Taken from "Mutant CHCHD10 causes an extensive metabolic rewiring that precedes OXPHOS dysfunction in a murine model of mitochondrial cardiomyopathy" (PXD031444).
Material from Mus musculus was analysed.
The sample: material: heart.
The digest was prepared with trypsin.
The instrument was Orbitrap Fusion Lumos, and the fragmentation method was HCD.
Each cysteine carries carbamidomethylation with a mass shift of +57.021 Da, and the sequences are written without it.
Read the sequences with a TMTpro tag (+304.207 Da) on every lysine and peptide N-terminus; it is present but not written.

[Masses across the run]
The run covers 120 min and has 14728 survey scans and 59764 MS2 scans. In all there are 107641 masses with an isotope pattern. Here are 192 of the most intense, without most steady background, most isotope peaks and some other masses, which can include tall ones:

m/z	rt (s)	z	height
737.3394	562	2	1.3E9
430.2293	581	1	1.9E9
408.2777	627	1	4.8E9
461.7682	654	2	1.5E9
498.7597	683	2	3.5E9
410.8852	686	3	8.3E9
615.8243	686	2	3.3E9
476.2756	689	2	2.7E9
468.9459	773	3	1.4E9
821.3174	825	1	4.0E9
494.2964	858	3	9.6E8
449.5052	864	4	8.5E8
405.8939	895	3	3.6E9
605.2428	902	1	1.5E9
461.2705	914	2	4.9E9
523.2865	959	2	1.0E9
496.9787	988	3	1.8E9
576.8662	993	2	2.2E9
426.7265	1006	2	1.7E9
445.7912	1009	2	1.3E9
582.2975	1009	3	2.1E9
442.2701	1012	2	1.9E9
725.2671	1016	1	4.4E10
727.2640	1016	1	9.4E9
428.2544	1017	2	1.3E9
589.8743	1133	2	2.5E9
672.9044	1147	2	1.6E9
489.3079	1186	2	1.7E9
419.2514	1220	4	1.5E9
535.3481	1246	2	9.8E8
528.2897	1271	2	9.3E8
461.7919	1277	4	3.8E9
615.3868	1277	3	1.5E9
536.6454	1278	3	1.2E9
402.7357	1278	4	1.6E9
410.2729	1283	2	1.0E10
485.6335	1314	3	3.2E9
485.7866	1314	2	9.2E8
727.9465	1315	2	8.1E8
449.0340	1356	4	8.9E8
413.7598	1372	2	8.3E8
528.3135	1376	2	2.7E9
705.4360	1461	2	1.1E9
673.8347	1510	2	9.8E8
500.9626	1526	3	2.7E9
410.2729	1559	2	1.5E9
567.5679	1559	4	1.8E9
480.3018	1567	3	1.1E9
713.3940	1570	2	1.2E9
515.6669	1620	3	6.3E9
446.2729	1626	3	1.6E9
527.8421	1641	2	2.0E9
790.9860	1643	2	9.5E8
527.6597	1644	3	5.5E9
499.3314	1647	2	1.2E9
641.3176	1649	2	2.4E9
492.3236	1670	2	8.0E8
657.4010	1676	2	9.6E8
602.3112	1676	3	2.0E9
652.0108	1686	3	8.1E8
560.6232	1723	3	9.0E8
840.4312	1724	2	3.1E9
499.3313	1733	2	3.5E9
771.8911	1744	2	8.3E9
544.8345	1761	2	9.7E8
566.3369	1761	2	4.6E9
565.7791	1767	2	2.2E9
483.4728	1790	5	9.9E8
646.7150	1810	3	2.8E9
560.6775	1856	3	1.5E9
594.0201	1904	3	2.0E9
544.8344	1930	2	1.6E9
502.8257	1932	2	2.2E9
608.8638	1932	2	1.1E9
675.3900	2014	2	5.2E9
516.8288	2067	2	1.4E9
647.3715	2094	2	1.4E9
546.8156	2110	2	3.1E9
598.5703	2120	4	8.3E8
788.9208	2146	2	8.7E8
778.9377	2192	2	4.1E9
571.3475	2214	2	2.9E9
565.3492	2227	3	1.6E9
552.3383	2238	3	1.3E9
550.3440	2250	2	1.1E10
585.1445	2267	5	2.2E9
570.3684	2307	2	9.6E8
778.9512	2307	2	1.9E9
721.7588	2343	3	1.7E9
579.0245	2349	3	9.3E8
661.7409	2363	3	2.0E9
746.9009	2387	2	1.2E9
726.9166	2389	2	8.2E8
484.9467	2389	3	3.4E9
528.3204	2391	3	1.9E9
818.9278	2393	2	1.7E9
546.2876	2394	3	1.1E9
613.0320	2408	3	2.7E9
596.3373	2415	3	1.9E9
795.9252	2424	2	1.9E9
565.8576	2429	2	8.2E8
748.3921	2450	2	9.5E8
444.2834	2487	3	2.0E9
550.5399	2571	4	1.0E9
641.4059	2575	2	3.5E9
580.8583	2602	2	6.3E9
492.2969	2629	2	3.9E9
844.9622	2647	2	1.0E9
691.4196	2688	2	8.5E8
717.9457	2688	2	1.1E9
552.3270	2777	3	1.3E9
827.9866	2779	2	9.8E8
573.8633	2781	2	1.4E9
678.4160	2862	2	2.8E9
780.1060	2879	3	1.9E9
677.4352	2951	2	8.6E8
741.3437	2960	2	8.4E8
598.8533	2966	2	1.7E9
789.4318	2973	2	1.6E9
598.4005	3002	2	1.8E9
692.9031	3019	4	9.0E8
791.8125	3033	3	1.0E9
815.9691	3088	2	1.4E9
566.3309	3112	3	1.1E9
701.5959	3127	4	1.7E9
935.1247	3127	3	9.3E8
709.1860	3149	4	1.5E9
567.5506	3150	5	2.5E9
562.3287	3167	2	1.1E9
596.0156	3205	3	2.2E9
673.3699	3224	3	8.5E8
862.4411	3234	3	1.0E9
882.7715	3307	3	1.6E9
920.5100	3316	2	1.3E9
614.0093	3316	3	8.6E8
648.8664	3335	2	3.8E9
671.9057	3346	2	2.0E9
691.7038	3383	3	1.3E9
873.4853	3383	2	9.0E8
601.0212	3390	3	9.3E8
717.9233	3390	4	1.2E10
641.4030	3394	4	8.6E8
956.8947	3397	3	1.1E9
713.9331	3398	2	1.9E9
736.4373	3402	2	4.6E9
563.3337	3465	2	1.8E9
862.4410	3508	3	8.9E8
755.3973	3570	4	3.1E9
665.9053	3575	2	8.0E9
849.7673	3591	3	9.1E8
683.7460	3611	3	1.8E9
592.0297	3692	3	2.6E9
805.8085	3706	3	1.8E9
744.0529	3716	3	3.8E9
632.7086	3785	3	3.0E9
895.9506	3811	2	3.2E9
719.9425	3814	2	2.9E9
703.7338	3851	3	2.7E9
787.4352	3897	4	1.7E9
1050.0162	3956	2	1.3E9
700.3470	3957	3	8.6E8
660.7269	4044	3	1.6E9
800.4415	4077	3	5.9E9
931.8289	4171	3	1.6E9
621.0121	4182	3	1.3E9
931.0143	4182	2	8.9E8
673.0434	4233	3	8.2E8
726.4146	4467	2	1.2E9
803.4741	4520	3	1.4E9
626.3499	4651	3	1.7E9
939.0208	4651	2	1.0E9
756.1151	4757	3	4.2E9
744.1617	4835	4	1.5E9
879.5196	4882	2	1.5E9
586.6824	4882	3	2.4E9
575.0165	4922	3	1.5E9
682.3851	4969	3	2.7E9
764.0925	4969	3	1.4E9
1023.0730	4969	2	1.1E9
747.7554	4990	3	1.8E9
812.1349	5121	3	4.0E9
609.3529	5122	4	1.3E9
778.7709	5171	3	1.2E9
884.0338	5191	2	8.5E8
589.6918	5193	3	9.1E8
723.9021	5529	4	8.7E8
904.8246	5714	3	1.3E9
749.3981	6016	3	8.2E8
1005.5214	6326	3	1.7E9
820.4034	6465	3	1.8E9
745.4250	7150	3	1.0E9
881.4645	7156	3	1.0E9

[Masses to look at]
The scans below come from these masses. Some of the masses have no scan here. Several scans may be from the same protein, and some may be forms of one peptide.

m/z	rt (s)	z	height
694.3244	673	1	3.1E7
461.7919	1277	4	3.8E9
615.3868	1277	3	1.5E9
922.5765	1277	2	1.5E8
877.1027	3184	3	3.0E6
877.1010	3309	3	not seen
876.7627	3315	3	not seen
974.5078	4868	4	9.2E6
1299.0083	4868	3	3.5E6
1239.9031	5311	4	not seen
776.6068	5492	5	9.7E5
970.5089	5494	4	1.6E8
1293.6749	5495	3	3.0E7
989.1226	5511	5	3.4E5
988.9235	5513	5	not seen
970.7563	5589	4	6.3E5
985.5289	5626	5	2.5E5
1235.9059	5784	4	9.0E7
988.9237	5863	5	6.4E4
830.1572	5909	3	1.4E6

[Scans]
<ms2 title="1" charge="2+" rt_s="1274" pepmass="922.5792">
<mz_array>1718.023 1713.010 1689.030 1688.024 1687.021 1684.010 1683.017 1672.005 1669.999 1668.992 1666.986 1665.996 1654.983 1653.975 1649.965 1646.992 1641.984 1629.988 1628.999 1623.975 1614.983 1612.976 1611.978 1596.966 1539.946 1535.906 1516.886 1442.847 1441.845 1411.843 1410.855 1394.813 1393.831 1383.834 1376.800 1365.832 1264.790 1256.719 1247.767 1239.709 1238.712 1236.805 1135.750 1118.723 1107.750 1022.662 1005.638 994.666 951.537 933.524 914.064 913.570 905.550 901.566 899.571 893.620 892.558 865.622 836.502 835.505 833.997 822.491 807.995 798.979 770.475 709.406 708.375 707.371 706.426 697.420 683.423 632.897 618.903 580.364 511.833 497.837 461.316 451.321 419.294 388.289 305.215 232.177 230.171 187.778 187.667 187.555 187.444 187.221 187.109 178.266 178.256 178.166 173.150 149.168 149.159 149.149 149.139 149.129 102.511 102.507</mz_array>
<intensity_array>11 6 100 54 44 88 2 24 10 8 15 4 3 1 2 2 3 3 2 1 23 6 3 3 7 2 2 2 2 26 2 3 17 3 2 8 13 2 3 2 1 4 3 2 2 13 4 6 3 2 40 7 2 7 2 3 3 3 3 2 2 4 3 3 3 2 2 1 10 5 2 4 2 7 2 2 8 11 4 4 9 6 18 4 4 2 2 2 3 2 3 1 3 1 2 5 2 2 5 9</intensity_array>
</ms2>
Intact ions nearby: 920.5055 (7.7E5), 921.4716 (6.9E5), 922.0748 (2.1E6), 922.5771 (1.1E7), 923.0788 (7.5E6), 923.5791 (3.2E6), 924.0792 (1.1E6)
Ions assigned: 305.22 tag ion; 451.32 y1+; 461.32 b1+; 580.36 y2+; 632.90 b5++; 683.42 y6-H2O++; 697.42 b6++; 709.41 y3+; 822.49 y4+; 865.62 a2+; 893.62 b2+; 913.57 precursor-H2O++; 914.06 precursor-NH3++; 933.52 y5-H2O+; 951.54 y5+; 994.67 a3+; 1005.64 b3-NH3+; 1022.66 b3+; 1107.75 a4+; 1118.72 b4-NH3+; 1135.75 b4+; 1247.77 b5-NH3+; 1264.79 b5+; 1365.83 y6-H2O+; 1376.80 b6-NH3+; 1383.83 y6+; 1393.83 b6+
Peptide call: RKELEEK (prob. 0.99)

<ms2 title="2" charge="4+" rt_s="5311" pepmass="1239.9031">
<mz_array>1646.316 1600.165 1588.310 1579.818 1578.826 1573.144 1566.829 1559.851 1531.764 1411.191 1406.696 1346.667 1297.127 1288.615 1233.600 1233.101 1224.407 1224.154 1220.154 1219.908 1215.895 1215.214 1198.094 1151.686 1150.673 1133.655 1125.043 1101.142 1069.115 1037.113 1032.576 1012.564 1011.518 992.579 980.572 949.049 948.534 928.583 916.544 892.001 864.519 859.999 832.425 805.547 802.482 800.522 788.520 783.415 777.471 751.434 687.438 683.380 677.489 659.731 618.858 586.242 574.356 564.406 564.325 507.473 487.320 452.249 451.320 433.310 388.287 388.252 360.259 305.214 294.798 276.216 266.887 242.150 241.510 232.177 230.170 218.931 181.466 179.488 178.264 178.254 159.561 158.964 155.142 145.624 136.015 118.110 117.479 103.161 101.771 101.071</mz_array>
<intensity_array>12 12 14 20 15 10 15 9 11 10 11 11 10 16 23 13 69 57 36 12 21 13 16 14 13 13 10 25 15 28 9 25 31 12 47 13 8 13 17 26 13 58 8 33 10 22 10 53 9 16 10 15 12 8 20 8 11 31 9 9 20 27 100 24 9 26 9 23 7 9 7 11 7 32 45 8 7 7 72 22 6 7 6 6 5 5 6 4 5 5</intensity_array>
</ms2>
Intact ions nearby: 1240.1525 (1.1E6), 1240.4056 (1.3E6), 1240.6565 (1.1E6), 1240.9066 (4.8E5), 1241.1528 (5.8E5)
Ions assigned: 101.07 imm. Q; 305.21 tag ion; 433.31 y1-H2O+; 451.32 y1+; 452.25 b1+; 487.32 b2-CH4SO+; 564.41 y2+; 574.36 b3-CH4SO+; 618.86 y7++; 677.49 y3+; 683.38 y8++; 687.44 b4-CH4SO+; 751.43 b4+; 777.47 b8++; 783.42 y10++; 788.52 y4-NH3+; 800.52 b5-CH4SO+; 805.55 y4+; 832.43 y11-NH3++; 864.52 b5+; 892.00 b10++; 928.58 b6-CH4SO+; 948.53 b11++; 992.58 b6+; 1011.52 y14++; 1012.56 b12++; 1069.12 b13++; 1233.10 y18++; 1233.60 y18++ M+1; 1288.62 y19-NH3++; 1297.13 y19++; 1346.67 y20++
Peptide call: M(+15.99)VSLLQEKNDLQLQVQAEQDNLNDAEERCDQLIK (prob. 0.99)

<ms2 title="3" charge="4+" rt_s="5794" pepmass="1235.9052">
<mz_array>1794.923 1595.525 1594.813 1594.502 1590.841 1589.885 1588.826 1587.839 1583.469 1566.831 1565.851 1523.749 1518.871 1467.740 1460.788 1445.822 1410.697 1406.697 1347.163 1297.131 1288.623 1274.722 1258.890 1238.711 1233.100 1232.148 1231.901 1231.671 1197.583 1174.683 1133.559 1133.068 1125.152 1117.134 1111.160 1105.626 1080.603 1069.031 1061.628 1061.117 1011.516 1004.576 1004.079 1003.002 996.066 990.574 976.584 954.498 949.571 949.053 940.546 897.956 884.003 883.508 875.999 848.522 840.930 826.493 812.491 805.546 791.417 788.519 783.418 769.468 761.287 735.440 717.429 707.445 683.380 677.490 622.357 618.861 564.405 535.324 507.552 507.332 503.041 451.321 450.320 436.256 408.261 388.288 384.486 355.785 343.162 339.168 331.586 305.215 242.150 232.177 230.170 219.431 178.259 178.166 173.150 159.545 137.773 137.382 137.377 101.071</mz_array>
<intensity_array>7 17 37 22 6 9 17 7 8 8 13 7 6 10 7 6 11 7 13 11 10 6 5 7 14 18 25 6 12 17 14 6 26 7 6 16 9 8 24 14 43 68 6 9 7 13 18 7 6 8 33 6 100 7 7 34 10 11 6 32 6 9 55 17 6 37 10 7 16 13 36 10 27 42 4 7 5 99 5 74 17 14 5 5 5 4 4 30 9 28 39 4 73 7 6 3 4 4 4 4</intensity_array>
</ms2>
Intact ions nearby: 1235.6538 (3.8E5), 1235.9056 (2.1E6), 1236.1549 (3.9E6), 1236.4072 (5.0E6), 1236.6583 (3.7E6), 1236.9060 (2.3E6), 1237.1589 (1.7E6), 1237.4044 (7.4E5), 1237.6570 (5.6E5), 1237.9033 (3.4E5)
Against scan 2, the neutral mass is about 15.99 Da lighter. Recurring here: that scan's y3+, y4+, y7++, y8++, y10++, y14++, y18++ and y19++. Shifted by that mass, divided by the ion's charge: that scan's b1+ to 436.26, b4+ to 735.44, b5+ to 848.52, b6+ to 976.58, b8++ to 769.47.
Ions assigned: 101.07 imm. Q; 242.15 LQ internal; 305.22 tag ion; 343.16 NDL internal; 408.26 a1+; 436.26 b1+; 451.32 y1+; 507.33 a2+; 535.32 b2+; 564.41 y2+; 618.86 y7++; 622.36 b3+; 677.49 y3+; 683.38 y8++; 707.45 a4+; 717.43 b4-H2O+; 735.44 b4+; 769.47 b8++; 783.42 y10++; 788.52 y4-NH3+; 805.55 y4+; 826.49 b9++; 840.93 y11++; 848.52 b5+; 884.00 b10++; 897.96 y12++; 940.55 b11++; 954.50 y13++; 976.58 b6+; 996.07 b12-NH3++; 1003.00 y14-NH3++; 1004.58 b12++; 1011.52 y14++; 1061.12 b13++; 1061.63 b13++ M+1; 1069.03 y15++; 1080.60 y6+; 1105.63 b7+; 1125.15 b14++; 1133.07 y16++; 1174.68 b15++; 1197.58 y17++; 1233.10 y18++; 1238.71 b16++; 1288.62 y19-NH3++; 1297.13 y19++; 1410.70 y21++
Peptide call: MVSLLQEKNDLQLQVQAEQDNLNDAEERCDQLIK (prob. 0.99)

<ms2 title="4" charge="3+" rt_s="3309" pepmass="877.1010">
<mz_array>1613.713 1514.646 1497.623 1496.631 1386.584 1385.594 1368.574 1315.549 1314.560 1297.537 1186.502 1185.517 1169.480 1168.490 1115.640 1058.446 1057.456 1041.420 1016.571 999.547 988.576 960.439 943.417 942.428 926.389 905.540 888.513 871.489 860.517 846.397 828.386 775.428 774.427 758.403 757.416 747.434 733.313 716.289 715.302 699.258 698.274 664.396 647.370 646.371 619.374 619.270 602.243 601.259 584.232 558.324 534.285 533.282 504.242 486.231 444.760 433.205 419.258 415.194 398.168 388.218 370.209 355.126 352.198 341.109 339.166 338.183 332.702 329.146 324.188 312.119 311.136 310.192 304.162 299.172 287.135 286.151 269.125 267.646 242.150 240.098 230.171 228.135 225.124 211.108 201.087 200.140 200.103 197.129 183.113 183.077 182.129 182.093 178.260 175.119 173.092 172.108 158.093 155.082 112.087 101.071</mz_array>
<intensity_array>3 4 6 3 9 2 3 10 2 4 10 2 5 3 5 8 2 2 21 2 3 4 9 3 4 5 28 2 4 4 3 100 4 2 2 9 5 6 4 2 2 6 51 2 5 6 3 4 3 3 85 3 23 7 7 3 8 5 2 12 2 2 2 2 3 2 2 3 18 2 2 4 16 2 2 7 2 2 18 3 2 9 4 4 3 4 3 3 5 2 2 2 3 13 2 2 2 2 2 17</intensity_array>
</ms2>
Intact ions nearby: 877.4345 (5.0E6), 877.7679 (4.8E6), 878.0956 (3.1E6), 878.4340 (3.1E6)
Ions assigned: none made
Peptide call: not identified

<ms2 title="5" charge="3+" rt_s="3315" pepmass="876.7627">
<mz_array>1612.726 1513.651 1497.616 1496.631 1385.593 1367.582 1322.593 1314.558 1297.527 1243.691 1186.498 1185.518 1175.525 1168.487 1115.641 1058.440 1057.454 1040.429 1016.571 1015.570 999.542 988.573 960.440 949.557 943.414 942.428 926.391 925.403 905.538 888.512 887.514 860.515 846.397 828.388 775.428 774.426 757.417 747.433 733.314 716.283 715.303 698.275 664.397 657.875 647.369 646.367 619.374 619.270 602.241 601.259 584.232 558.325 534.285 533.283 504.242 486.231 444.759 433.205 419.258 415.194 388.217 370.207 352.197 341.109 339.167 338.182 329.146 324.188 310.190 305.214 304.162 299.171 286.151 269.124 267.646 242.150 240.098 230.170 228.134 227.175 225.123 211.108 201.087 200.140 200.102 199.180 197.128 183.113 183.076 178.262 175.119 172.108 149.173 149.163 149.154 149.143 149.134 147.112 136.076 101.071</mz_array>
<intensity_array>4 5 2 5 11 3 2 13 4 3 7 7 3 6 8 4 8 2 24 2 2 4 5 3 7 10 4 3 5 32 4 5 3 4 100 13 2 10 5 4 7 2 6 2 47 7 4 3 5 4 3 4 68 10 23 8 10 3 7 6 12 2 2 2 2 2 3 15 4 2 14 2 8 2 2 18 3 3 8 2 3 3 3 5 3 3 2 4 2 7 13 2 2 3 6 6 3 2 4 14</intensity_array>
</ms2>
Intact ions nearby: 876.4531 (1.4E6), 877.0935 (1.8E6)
Ions assigned: none made
Peptide call: no reliable match

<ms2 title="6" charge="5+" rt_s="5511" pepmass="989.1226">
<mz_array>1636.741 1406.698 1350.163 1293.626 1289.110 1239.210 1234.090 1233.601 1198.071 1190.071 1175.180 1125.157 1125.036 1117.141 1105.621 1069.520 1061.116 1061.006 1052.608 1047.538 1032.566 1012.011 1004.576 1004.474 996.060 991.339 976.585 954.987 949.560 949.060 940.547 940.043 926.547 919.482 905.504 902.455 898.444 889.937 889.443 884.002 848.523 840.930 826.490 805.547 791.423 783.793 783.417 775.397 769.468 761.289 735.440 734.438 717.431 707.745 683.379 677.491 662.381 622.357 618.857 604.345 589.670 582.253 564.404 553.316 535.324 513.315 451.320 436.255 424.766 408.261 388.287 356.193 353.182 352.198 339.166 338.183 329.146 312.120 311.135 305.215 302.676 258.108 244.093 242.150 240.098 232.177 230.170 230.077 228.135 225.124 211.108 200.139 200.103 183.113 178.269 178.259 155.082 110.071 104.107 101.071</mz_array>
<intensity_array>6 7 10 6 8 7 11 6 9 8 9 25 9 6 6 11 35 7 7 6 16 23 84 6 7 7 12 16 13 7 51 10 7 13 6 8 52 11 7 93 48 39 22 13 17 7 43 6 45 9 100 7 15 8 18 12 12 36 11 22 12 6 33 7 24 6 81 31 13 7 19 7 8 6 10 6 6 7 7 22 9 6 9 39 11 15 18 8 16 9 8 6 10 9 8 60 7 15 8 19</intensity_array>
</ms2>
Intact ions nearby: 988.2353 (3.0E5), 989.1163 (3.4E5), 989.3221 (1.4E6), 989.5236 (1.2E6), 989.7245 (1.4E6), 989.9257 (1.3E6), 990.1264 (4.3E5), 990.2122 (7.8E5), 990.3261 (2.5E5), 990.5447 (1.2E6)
Against scan 3, this peptide measures about 0.98 Da heavier. Recurring here: scan 3's y1+, y2+, y3+, y4+, y7++, y8++, y10++ and y11++. Moved by the same mass, divided by the ion's charge: scan 3's y12++ to 898.44, y13++ to 954.99, y14++ to 1012.01, y15++ to 1069.52, y17++ to 1198.07.
Ions assigned: 101.07 imm. Q; 200.10 QA internal; 200.14 QV-CO internal; 228.14 QV internal; 230.08 ND internal; 240.10 QE-H2O internal; 242.15 LQ internal; 244.09 QD internal; 258.11 QE internal; 305.22 tag ion; 311.14 QAE-H2O internal; 329.15 QAE internal; 356.19 QVQ internal; 408.26 a1+; 436.26 b1+; 451.32 y1+; 535.32 b2+; 564.40 y2+; 604.35 b3-H2O+; 618.86 y7++; 622.36 b3+; 662.38 KND internal; 677.49 y3+; 683.38 y8++; 717.43 b4-H2O+; 735.44 b4+; 769.47 b8++; 783.42 y10++; 791.42 EKND internal; 805.55 y4+; 826.49 b9++; 840.93 y11++; 848.52 b5+; 884.00 b10++; 889.44 y12-H2O++; 889.94 y12-NH3++; 898.44 y12++; 940.55 b11++; 954.99 y13++; 976.59 b6+; 996.06 b12-NH3++; 1004.58 b12++; 1012.01 y14++; 1052.61 b13-NH3++; 1061.01 y15-NH3++; 1061.12 b13++; 1069.52 y15++; 1105.62 b7+; 1125.04 y16-NH3++; 1198.07 y17++; 1233.60 y18++; 1289.11 y19-NH3++
Peptide call: MVSLLQEKNDLQLQVQAEQDNLN(+0.98)DAEERCDQLIK (prob. 0.98)

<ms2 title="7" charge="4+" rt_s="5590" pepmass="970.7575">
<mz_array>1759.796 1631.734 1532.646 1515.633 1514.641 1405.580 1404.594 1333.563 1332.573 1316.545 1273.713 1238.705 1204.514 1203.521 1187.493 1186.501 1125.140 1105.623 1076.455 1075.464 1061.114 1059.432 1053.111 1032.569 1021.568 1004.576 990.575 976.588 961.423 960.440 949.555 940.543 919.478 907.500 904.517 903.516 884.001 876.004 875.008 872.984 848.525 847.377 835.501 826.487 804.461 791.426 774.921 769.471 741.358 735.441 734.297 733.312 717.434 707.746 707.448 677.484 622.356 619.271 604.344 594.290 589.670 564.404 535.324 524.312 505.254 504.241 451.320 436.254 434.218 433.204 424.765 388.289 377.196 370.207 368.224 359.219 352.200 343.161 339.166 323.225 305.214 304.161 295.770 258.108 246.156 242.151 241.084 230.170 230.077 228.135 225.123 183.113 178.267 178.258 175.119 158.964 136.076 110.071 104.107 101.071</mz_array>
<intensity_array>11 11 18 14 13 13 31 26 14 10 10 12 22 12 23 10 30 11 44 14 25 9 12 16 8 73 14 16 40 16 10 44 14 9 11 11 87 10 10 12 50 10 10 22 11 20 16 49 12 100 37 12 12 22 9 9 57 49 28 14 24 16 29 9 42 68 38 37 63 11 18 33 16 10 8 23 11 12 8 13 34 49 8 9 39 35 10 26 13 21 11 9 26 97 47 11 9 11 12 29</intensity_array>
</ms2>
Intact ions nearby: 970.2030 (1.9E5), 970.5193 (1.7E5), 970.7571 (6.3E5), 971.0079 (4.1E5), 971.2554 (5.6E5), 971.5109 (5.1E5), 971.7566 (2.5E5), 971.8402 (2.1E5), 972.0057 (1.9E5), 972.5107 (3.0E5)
Compared with scan 6, the neutral mass is about 1061.58 Da lighter. Shared peaks include that scan's b6+, b7+, b8++, b9++, b10++, b11++, b12++ and b13++.
Ions assigned: 101.07 imm. Q; 175.12 y1+; 228.14 QV internal; 230.08 ND internal; 242.15 LQ internal; 258.11 QE internal; 304.16 y2+; 305.21 tag ion; 343.16 NDL internal; 370.21 QLQ internal; 433.20 y3+; 436.25 b1+; 504.24 y4+; 535.32 b2+; 604.34 b3-H2O+; 619.27 y5+; 622.36 b3+; 707.45 a4+; 717.43 b4-H2O+; 734.30 y6+; 735.44 b4+; 769.47 b8++; 791.43 EKND internal; 826.49 b9++; 847.38 y7+; 848.53 b5+; 875.01 b10-H2O++; 884.00 b10++; 940.54 b11++; 961.42 y8+; 976.59 b6+; 1004.58 b12++; 1059.43 y9-NH3+; 1061.11 b13++; 1076.46 y9+; 1105.62 b7+; 1125.14 b14++; 1186.50 y10-H2O+; 1187.49 y10-NH3+; 1204.51 y10+; 1238.71 b16++; 1316.55 y11-NH3+; 1333.56 y11+; 1404.59 y12+; 1514.64 y13-H2O+; 1515.63 y13-NH3+; 1532.65 y13+; 1631.73 y14+; 1759.80 y15+
Peptide call: MVSLLQEKNDLQLQVQAEQDNLN(+0.98)DAEER (prob. 0.95)

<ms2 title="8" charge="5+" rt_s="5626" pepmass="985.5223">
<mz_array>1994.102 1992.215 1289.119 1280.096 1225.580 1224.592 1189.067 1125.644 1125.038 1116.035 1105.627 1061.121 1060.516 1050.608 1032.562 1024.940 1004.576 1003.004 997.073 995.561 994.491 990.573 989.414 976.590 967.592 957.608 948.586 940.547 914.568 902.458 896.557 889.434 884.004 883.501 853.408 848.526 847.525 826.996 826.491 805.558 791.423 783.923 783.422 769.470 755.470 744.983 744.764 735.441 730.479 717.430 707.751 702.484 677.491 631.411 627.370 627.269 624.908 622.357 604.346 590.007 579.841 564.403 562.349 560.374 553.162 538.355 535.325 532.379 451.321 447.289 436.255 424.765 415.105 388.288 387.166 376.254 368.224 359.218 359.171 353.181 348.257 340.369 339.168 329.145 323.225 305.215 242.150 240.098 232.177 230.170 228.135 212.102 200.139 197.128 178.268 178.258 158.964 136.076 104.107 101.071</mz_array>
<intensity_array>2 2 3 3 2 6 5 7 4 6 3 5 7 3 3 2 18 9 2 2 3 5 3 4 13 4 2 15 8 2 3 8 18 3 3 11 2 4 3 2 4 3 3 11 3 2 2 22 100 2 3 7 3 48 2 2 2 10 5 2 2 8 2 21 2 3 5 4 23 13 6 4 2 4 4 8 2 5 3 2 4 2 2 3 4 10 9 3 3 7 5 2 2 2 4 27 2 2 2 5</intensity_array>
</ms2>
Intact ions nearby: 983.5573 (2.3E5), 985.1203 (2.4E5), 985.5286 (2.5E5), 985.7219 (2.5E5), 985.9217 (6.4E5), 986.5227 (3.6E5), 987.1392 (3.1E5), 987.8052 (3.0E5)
Relative to scan 3, this peptide measures about 17.02 Da lighter. The peaks in common include that scan's b10++, b11++, b12++, b13++, y1+, y2+, y3+ and y10++. Moved by the same mass, divided by the ion's charge: that scan's y12++ to 889.43, y14++ to 1003.00, y15++ to 1060.52, y17++ to 1189.07, y18++ to 1224.59.
Ions assigned: 101.07 imm. Q; 305.22 tag ion; 329.15 QAE internal; 436.26 b1+; 451.32 y1+; 535.33 b2+; 564.40 y2+; 604.35 b3-H2O+; 622.36 b3+; 677.49 y3+; 717.43 b4-H2O+; 735.44 b4+; 769.47 b8++; 783.42 y10++; 783.92 y10++ M+1; 791.42 EKND internal; 826.49 b9++; 827.00 b9++ M+1; 848.53 b5+; 884.00 b10++; 889.43 y12++; 940.55 b11++; 948.59 a6+; 976.59 b6+; 994.49 y14-NH3++; 1003.00 y14++; 1004.58 b12++; 1060.52 y15++; 1061.12 b13++; 1105.63 b7+; 1116.04 y16-NH3++; 1189.07 y17++; 1224.59 y18++; 1280.10 y19-NH3++
Peptide call: MVSLLQEKNDLQLQVQAEQDNLN(-17.03)DAEERCDQLIK (prob. 0.55) or MVSLLQEKNDLQLQVQAEQDN(-17.03)LNDAEERCDQLIK (prob. 0.15)
Positional isomers that this scan does not fully resolve.

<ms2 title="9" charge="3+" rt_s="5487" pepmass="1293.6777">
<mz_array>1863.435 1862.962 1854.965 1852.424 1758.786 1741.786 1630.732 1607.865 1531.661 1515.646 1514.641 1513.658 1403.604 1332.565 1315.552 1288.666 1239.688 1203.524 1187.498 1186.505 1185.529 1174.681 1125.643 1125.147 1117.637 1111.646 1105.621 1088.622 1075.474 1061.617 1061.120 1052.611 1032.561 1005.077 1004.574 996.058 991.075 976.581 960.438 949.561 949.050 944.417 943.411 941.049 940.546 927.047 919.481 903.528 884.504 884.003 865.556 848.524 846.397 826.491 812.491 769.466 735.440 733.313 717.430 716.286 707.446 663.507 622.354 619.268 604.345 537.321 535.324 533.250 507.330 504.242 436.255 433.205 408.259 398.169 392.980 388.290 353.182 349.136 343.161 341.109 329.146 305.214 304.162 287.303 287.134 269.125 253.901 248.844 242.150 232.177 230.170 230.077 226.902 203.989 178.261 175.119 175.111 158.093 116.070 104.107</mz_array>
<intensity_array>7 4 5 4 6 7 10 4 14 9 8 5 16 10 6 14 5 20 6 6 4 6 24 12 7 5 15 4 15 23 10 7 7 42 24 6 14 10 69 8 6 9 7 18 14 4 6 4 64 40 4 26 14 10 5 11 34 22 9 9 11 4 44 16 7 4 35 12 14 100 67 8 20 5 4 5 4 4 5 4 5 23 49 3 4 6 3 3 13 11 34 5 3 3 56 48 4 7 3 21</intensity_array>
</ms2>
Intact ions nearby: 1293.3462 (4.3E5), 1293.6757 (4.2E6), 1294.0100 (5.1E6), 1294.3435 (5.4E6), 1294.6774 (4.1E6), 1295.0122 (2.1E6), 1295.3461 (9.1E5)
Against scan 7, this peptide measures about 0.99 Da lighter. Shared peaks include that scan's b12++, b13++, b14++, y1+, y2+, y3+, y4+ and y5+. Shifted by that mass: that scan's y6+ to 733.31, y7+ to 846.40, y8+ to 960.44, y9+ to 1075.47, y10+ to 1203.52.
Ions assigned: 158.09 y1-NH3+; 175.12 y1+; 230.08 ND internal; 242.15 LQ internal; 287.13 y2-NH3+; 304.16 y2+; 305.21 tag ion; 329.15 QAE internal; 343.16 NDL internal; 408.26 a1+; 433.21 y3+; 436.26 b1+; 504.24 y4+; 507.33 a2+; 535.32 b2+; 604.35 b3-H2O+; 619.27 y5+; 622.35 b3+; 707.45 a4+; 716.29 y6-NH3+; 717.43 b4-H2O+; 733.31 y6+; 735.44 b4+; 769.47 b8++; 826.49 b9++; 846.40 y7+; 848.52 b5+; 884.00 b10++; 884.50 b10++ M+1; 940.55 b11++; 941.05 b11++ M+1; 943.41 y8-NH3+; 960.44 y8+; 976.58 b6+; 996.06 b12-NH3++; 1004.57 b12++; 1005.08 b12++ M+1; 1052.61 b13-NH3++; 1061.12 b13++; 1061.62 b13++ M+1; 1075.47 y9+; 1105.62 b7+; 1125.15 b14++; 1125.64 b14++ M+1; 1174.68 b15++; 1186.51 y10-NH3+; 1187.50 y10-NH3+ M+1; 1203.52 y10+; 1315.55 y11-NH3+; 1332.57 y11+; 1403.60 y12+; 1513.66 y13-H2O+; 1514.64 y13-NH3+; 1515.65 y13-NH3+ M+1; 1531.66 y13+; 1630.73 y14+; 1758.79 y15+
Peptide call: MVSLLQEKNDLQLQVQAEQDNLNDAEER (prob. 0.99)

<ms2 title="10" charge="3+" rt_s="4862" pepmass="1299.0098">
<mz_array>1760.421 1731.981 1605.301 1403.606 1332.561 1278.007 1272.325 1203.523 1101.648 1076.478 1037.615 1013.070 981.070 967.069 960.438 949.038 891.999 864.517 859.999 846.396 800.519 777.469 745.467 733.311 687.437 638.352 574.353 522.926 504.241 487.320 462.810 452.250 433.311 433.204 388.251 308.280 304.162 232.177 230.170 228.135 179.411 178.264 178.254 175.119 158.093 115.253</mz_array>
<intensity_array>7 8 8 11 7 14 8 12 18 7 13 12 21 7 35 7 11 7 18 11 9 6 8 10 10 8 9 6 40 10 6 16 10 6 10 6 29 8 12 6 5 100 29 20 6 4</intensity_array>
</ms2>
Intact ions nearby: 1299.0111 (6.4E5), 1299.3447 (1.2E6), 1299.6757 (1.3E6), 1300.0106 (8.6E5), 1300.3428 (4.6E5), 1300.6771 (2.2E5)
Compared with scan 9, this peptide measures about 16.00 Da heavier. Recurring here: scan 9's y3+, y4+, y6+, y7+, y8+, y10+, y11+ and y12+. Moved by the same mass, divided by the ion's charge: that scan's b1+ to 452.25, b3+ to 638.35, b5+ to 864.52, b8++ to 777.47, b10++ to 892.00.
Ions assigned: 158.09 y1-NH3+; 175.12 y1+; 304.16 y2+; 433.20 y3+; 452.25 b1+; 487.32 b2-CH4SO+; 504.24 y4+; 574.35 b3-CH4SO+; 638.35 b3+; 687.44 b4-CH4SO+; 733.31 y6+; 777.47 b8++; 800.52 b5-CH4SO+; 846.40 y7+; 864.52 b5+; 892.00 b10++; 960.44 y8+; 1203.52 y10+; 1332.56 y11+; 1403.61 y12+
Peptide call: M(+15.99)VSLLQEKNDLQLQVQAEQDNLNDAEER (prob. 0.99)

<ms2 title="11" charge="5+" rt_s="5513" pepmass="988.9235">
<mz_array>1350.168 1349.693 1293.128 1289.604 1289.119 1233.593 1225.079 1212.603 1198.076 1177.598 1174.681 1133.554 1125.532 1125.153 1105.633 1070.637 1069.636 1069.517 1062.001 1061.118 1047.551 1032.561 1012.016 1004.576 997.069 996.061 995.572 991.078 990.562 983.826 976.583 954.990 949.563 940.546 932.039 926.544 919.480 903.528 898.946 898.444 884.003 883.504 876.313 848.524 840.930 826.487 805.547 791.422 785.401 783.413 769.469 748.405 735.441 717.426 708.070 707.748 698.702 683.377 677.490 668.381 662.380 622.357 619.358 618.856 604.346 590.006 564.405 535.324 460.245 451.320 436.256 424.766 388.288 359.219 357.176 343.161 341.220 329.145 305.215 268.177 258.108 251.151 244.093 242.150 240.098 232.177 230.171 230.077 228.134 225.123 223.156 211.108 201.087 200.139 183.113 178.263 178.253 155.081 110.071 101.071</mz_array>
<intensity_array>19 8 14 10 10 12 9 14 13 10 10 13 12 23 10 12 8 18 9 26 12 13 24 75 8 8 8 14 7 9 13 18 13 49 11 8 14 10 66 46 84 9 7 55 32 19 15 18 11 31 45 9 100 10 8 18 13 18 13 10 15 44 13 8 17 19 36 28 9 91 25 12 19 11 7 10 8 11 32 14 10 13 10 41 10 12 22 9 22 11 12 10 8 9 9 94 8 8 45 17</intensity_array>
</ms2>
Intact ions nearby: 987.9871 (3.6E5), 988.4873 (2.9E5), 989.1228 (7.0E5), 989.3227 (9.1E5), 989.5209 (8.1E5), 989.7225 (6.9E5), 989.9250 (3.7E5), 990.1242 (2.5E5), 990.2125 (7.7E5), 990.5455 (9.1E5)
Same neutral mass as scan 3, at another charge, but 5 min earlier. Shared peaks include scan 3's y1+, y2+, y3+, y4+, y7++, y8++, y10++ and y11++.
Ions assigned: 101.07 imm. Q; 200.14 QV-CO internal; 201.09 AE internal; 228.13 QV internal; 230.08 ND internal; 240.10 QE-H2O internal; 242.15 LQ internal; 244.09 QD internal; 258.11 QE internal; 305.22 tag ion; 329.15 QAE internal; 341.22 LQV internal; 343.16 NDL internal; 357.18 DLQ internal; 436.26 b1+; 451.32 y1+; 535.32 b2+; 564.41 y2+; 604.35 b3-H2O+; 618.86 y7++; 622.36 b3+; 662.38 KND internal; 677.49 y3+; 683.38 y8++; 717.43 b4-H2O+; 735.44 b4+; 769.47 b8++; 783.41 y10++; 791.42 EKND internal; 805.55 y4+; 826.49 b9++; 840.93 y11++; 848.52 b5+; 884.00 b10++; 932.04 b11-NH3++; 940.55 b11++; 976.58 b6+; 995.57 b12-H2O++; 996.06 b12-NH3++; 1004.58 b12++; 1061.12 b13++; 1105.63 b7+; 1125.15 b14++; 1174.68 b15++
Peptide call: MVSLLQEKNDLQLQVQAEQDNLNDAEERCDQLIK (prob. 0.99)

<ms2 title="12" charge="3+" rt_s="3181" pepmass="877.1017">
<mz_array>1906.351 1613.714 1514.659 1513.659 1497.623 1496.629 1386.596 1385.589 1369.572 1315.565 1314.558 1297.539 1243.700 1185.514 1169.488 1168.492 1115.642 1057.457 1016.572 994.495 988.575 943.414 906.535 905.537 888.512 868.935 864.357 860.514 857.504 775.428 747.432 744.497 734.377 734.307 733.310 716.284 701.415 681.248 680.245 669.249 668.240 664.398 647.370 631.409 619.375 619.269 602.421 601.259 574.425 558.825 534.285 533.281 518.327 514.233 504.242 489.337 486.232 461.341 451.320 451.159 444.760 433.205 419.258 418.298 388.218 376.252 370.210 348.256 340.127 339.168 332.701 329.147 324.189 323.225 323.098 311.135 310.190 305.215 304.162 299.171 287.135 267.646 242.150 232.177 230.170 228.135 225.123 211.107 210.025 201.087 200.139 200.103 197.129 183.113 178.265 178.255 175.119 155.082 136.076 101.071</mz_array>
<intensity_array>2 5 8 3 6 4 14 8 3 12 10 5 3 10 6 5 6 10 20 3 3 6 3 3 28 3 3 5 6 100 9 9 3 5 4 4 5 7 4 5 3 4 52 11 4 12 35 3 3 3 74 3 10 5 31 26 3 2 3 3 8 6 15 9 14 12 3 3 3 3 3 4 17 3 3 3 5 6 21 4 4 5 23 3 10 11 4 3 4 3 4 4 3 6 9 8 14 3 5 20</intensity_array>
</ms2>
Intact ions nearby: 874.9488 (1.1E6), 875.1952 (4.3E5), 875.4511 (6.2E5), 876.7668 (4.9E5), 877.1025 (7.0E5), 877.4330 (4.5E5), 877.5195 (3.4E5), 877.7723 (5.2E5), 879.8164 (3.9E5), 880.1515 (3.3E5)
Ions assigned: 101.07 imm. Q; 175.12 y1+; 183.11 N(-17.03)L-CO internal; 200.10 QA internal; 200.14 QV-CO internal; 201.09 AE internal; 211.11 N(-17.03)L internal; 228.14 QV internal; 242.15 LQ internal; 287.14 y2-NH3+; 299.17 VQA internal; 304.16 y2+; 305.22 tag ion; 311.14 QAE-H2O internal; 329.15 QAE internal; 370.21 QLQ internal; 419.26 b1+; 433.21 y3+; 486.23 y4-H2O+; 504.24 y4+; 534.29 b2+; 601.26 y5-H2O+; 619.27 y5+; 619.38 a3+; 647.37 b3+; 716.28 y6-NH3+; 733.31 y6+; 747.43 a4+; 775.43 b4+; 860.51 a5+; 888.51 b5+; 943.41 y8+; 988.58 a6+; 1016.57 b6+; 1115.64 b7+; 1168.49 y10-H2O+; 1169.49 y10-H2O+ M+1; 1243.70 b8+; 1297.54 y11-H2O+; 1496.63 y13-H2O+; 1497.62 y13-NH3+; 1613.71 y14+
Peptide call: NDLQLQVQAEQDN(-17.03)LNDAEER (prob. 0.25) or NDLQLQVQAEQ(-17.03)DNLNDAEER (prob. 0.10)
Positional isomers that this scan does not fully resolve.

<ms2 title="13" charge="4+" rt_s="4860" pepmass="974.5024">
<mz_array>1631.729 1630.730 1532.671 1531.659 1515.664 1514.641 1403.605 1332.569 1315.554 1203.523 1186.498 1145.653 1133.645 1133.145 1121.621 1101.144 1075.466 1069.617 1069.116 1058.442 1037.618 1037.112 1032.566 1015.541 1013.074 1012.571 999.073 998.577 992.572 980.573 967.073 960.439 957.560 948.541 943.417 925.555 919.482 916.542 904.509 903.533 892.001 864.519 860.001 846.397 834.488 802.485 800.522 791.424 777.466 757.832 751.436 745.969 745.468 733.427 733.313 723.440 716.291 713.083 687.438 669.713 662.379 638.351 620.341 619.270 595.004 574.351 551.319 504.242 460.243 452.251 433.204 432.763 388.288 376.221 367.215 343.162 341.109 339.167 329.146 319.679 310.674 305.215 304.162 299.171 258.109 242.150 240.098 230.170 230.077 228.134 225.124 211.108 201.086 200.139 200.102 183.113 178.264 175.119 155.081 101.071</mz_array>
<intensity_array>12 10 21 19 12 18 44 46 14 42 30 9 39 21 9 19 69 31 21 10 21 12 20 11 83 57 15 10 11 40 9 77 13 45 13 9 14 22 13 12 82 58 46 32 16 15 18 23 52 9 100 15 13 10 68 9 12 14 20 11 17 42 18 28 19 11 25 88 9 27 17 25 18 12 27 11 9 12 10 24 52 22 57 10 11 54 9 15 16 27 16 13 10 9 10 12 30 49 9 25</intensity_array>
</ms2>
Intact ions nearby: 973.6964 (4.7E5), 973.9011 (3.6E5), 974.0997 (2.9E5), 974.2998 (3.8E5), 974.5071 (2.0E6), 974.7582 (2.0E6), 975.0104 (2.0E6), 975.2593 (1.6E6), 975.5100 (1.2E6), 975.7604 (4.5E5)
The same neutral mass as scan 10, at another charge and at about the same time. Recurring here: scan 10's y3+, y4+, y6+, y7+, y8+, y10+, y11+ and y12+.
Ions assigned: 101.07 imm. Q; 175.12 y1+; 200.10 QA internal; 200.14 QV-CO internal; 201.09 AE internal; 228.13 QV internal; 230.08 ND internal; 240.10 QE-H2O internal; 242.15 LQ internal; 258.11 QE internal; 299.17 VQA internal; 304.16 y2+; 305.22 tag ion; 329.15 QAE internal; 343.16 NDL internal; 433.20 y3+; 452.25 b1+; 504.24 y4+; 551.32 b2+; 574.35 b3-CH4SO+; 619.27 y5+; 620.34 b3-H2O+; 638.35 b3+; 662.38 KND internal; 687.44 b4-CH4SO+; 716.29 y6-NH3+; 723.44 a4+; 733.31 y6+; 733.43 b4-H2O+; 751.44 b4+; 777.47 b8++; 791.42 EKND internal; 800.52 b5-CH4SO+; 834.49 b9++; 846.40 y7+; 864.52 b5+; 892.00 b10++; 943.42 y8-NH3+; 948.54 b11++; 960.44 y8+; 992.57 b6+; 1012.57 b12++; 1013.07 b12++ M+1; 1058.44 y9-NH3+; 1069.12 b13++; 1069.62 b13++ M+1; 1075.47 y9+; 1121.62 b7+; 1133.15 b14++; 1133.65 b14++ M+1; 1186.50 y10-NH3+; 1203.52 y10+; 1332.57 y11+; 1403.61 y12+; 1514.64 y13-NH3+; 1531.66 y13+; 1532.67 y13+ M+1; 1630.73 y14+; 1631.73 y14+ M+1
Peptide call: M(+15.99)VSLLQEKNDLQLQVQAEQDNLNDAEER (prob. 0.90)

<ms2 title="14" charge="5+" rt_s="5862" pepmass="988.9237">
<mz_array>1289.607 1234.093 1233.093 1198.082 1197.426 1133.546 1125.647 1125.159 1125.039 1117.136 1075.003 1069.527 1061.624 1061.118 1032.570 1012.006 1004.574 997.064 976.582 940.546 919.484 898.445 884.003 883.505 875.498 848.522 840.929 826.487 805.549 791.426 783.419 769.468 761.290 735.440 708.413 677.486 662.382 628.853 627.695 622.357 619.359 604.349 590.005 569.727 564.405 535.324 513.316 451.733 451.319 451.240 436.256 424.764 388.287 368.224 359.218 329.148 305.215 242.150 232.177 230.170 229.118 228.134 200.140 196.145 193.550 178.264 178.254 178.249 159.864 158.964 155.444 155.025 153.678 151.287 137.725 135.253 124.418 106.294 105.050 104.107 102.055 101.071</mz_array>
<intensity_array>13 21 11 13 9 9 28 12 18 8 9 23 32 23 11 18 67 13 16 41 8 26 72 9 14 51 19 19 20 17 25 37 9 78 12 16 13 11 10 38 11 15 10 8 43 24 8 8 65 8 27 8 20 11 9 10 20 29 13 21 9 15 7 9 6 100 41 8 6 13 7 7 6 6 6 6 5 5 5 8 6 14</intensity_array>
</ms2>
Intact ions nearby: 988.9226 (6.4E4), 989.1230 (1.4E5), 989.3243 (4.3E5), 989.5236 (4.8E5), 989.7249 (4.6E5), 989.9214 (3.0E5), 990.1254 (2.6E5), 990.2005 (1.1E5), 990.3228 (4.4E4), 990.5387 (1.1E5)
The same precursor as scan 11, but 6 min later. Shared peaks include that scan's b12++, b13++, y1+, y2+, y3+, y4+, y10++ and y11++.
Ions assigned: 101.07 imm. Q; 102.06 imm. E; 200.14 QV-CO internal; 228.13 QV internal; 229.12 DL internal; 242.15 LQ internal; 305.22 tag ion; 329.15 QAE internal; 436.26 b1+; 451.32 y1+; 535.32 b2+; 564.41 y2+; 604.35 b3-H2O+; 622.36 b3+; 662.38 KND internal; 677.49 y3+; 735.44 b4+; 769.47 b8++; 783.42 y10++; 791.43 EKND internal; 805.55 y4+; 826.49 b9++; 840.93 y11++; 848.52 b5+; 875.50 b10-NH3++; 884.00 b10++; 940.55 b11++; 976.58 b6+; 1004.57 b12++; 1061.12 b13++; 1061.62 b13++ M+1; 1233.09 y18++
Peptide call: MVSLLQEKNDLQLQVQAEQDNLNDAEERCDQLIK (prob. 0.99)

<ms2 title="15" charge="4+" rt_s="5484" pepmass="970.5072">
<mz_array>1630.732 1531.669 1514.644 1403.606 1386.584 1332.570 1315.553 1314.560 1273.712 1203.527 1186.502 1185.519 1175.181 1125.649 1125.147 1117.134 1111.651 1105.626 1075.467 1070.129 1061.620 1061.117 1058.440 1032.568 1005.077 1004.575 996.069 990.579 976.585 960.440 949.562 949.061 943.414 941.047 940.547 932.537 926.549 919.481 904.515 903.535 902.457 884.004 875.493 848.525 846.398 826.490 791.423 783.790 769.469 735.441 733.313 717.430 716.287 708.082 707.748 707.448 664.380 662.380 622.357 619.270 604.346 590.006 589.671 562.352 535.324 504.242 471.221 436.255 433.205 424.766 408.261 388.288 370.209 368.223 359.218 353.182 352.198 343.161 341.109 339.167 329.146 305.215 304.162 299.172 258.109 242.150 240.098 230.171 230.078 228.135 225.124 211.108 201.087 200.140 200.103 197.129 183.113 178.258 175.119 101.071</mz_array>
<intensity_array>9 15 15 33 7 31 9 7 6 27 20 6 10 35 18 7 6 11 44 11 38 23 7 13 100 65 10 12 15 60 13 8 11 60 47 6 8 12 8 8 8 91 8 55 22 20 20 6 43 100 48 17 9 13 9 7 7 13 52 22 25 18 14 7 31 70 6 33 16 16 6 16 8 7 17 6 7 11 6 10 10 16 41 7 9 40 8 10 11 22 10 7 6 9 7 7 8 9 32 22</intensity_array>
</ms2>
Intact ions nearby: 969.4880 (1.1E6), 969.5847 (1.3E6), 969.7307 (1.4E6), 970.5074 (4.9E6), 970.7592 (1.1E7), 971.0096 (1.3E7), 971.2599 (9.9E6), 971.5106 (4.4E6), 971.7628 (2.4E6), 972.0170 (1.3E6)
The same neutral mass as scan 9, at another charge and at about the same time. The peaks in common include scan 9's y7+, y8+, y9+, y10+, y11+, y12+, y13+ and y14+.
Ions assigned: 101.07 imm. Q; 175.12 y1+; 200.10 QA internal; 200.14 QV-CO internal; 201.09 AE internal; 228.14 QV internal; 230.08 ND internal; 240.10 QE-H2O internal; 242.15 LQ internal; 258.11 QE internal; 299.17 VQA internal; 304.16 y2+; 305.22 tag ion; 329.15 QAE internal; 343.16 NDL internal; 370.21 QLQ internal; 408.26 a1+; 433.21 y3+; 436.26 b1+; 471.22 NDLQ internal; 504.24 y4+; 535.32 b2+; 562.35 EK internal; 604.35 b3-H2O+; 619.27 y5+; 622.36 b3+; 662.38 KND internal; 707.45 a4+; 716.29 y6-NH3+; 717.43 b4-H2O+; 733.31 y6+; 735.44 b4+; 769.47 b8++; 791.42 EKND internal; 826.49 b9++; 846.40 y7+; 848.53 b5+; 875.49 b10-NH3++; 884.00 b10++; 940.55 b11++; 941.05 b11++ M+1; 943.41 y8-NH3+; 960.44 y8+; 976.59 b6+; 996.07 b12-NH3++; 1004.58 b12++; 1005.08 b12++ M+1; 1058.44 y9-NH3+; 1061.12 b13++; 1061.62 b13++ M+1; 1075.47 y9+; 1105.63 b7+; 1125.15 b14++; 1125.65 b14++ M+1; 1185.52 y10-H2O+; 1186.50 y10-NH3+; 1203.53 y10+; 1314.56 y11-H2O+; 1315.55 y11-NH3+; 1332.57 y11+; 1386.58 y12-NH3+; 1403.61 y12+; 1514.64 y13-NH3+; 1531.67 y13+; 1630.73 y14+
Peptide call: MVSLLQEKNDLQLQVQAEQDNLNDAEER (prob. 0.99)

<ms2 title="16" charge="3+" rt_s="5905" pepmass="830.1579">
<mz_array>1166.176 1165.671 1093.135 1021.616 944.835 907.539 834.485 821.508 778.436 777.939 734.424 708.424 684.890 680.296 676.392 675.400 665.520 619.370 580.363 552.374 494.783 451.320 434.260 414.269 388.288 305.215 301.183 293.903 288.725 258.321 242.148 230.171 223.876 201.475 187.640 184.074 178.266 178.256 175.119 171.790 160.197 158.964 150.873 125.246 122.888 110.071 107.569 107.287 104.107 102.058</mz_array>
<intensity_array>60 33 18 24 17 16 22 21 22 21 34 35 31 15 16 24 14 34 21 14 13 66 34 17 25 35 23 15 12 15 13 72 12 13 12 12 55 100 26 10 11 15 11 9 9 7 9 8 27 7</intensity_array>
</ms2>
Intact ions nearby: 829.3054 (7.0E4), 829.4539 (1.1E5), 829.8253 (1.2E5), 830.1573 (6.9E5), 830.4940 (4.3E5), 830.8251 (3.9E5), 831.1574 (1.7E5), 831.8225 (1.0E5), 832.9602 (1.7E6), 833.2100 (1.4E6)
Ions assigned: 305.22 tag ion; 434.26 b1+; 451.32 y1+; 580.36 y2+; 619.37 b5++; 676.39 b3+; 684.89 b6++; 708.42 y3+; 734.42 b7++; 777.94 b8++; 778.44 b8++ M+1; 821.51 y4+; 834.49 b9++; 1021.62 y6+
Peptide call: ELEEKMVSLLQEK (prob. 0.99)

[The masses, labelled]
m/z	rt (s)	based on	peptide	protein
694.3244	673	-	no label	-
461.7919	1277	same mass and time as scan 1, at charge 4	RKELEEK	Myh6 (or a close relative)
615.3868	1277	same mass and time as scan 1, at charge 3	RKELEEK	Myh6 (or a close relative)
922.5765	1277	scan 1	RKELEEK	Myh6 (or a close relative)
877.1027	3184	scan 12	NDLQLQVQAEQDN(-17.03)LNDAEER (only a guess)	Myh6, if the peptide is right
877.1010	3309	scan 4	no label	-
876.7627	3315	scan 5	no label	-
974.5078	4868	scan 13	M(+15.99)VSLLQEKNDLQLQVQAEQDNLNDAEER	Myh6
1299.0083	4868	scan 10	M(+15.99)VSLLQEKNDLQLQVQAEQDNLNDAEER	Myh6
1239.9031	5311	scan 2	M(+15.99)VSLLQEKNDLQLQVQAEQDNLNDAEERCDQLIK	Myh6
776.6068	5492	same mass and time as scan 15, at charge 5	MVSLLQEKNDLQLQVQAEQDNLNDAEER	Myh6
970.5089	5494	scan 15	MVSLLQEKNDLQLQVQAEQDNLNDAEER	Myh6
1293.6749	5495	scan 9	MVSLLQEKNDLQLQVQAEQDNLNDAEER	Myh6
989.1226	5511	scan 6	MVSLLQEKNDLQLQVQAEQDNLN(+0.98)DAEERCDQLIK	Myh6
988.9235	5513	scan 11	MVSLLQEKNDLQLQVQAEQDNLNDAEERCDQLIK	Myh6
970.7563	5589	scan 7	MVSLLQEKNDLQLQVQAEQDNLN(+0.98)DAEER	Myh6
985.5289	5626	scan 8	MVSLLQEKNDLQLQVQAEQDNLN(-17.03)DAEERCDQLIK (uncertain)	Myh6, if the peptide is right
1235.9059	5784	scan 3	MVSLLQEKNDLQLQVQAEQDNLNDAEERCDQLIK	Myh6
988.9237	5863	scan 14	MVSLLQEKNDLQLQVQAEQDNLNDAEERCDQLIK	Myh6
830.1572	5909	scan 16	ELEEKMVSLLQEK	Myh6 (or a close relative)

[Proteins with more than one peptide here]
- Scans 1, 2, 3, 6, 7, 9, 10, 11, 13, 14, 15 and 16: 4 peptides of Myosin-6 (Myh6, Q02566). These scans cover residues 872-912 of its 1938 residues. 2 of the peptides could also come from a close relative. Scans 8 and 12 may belong here too.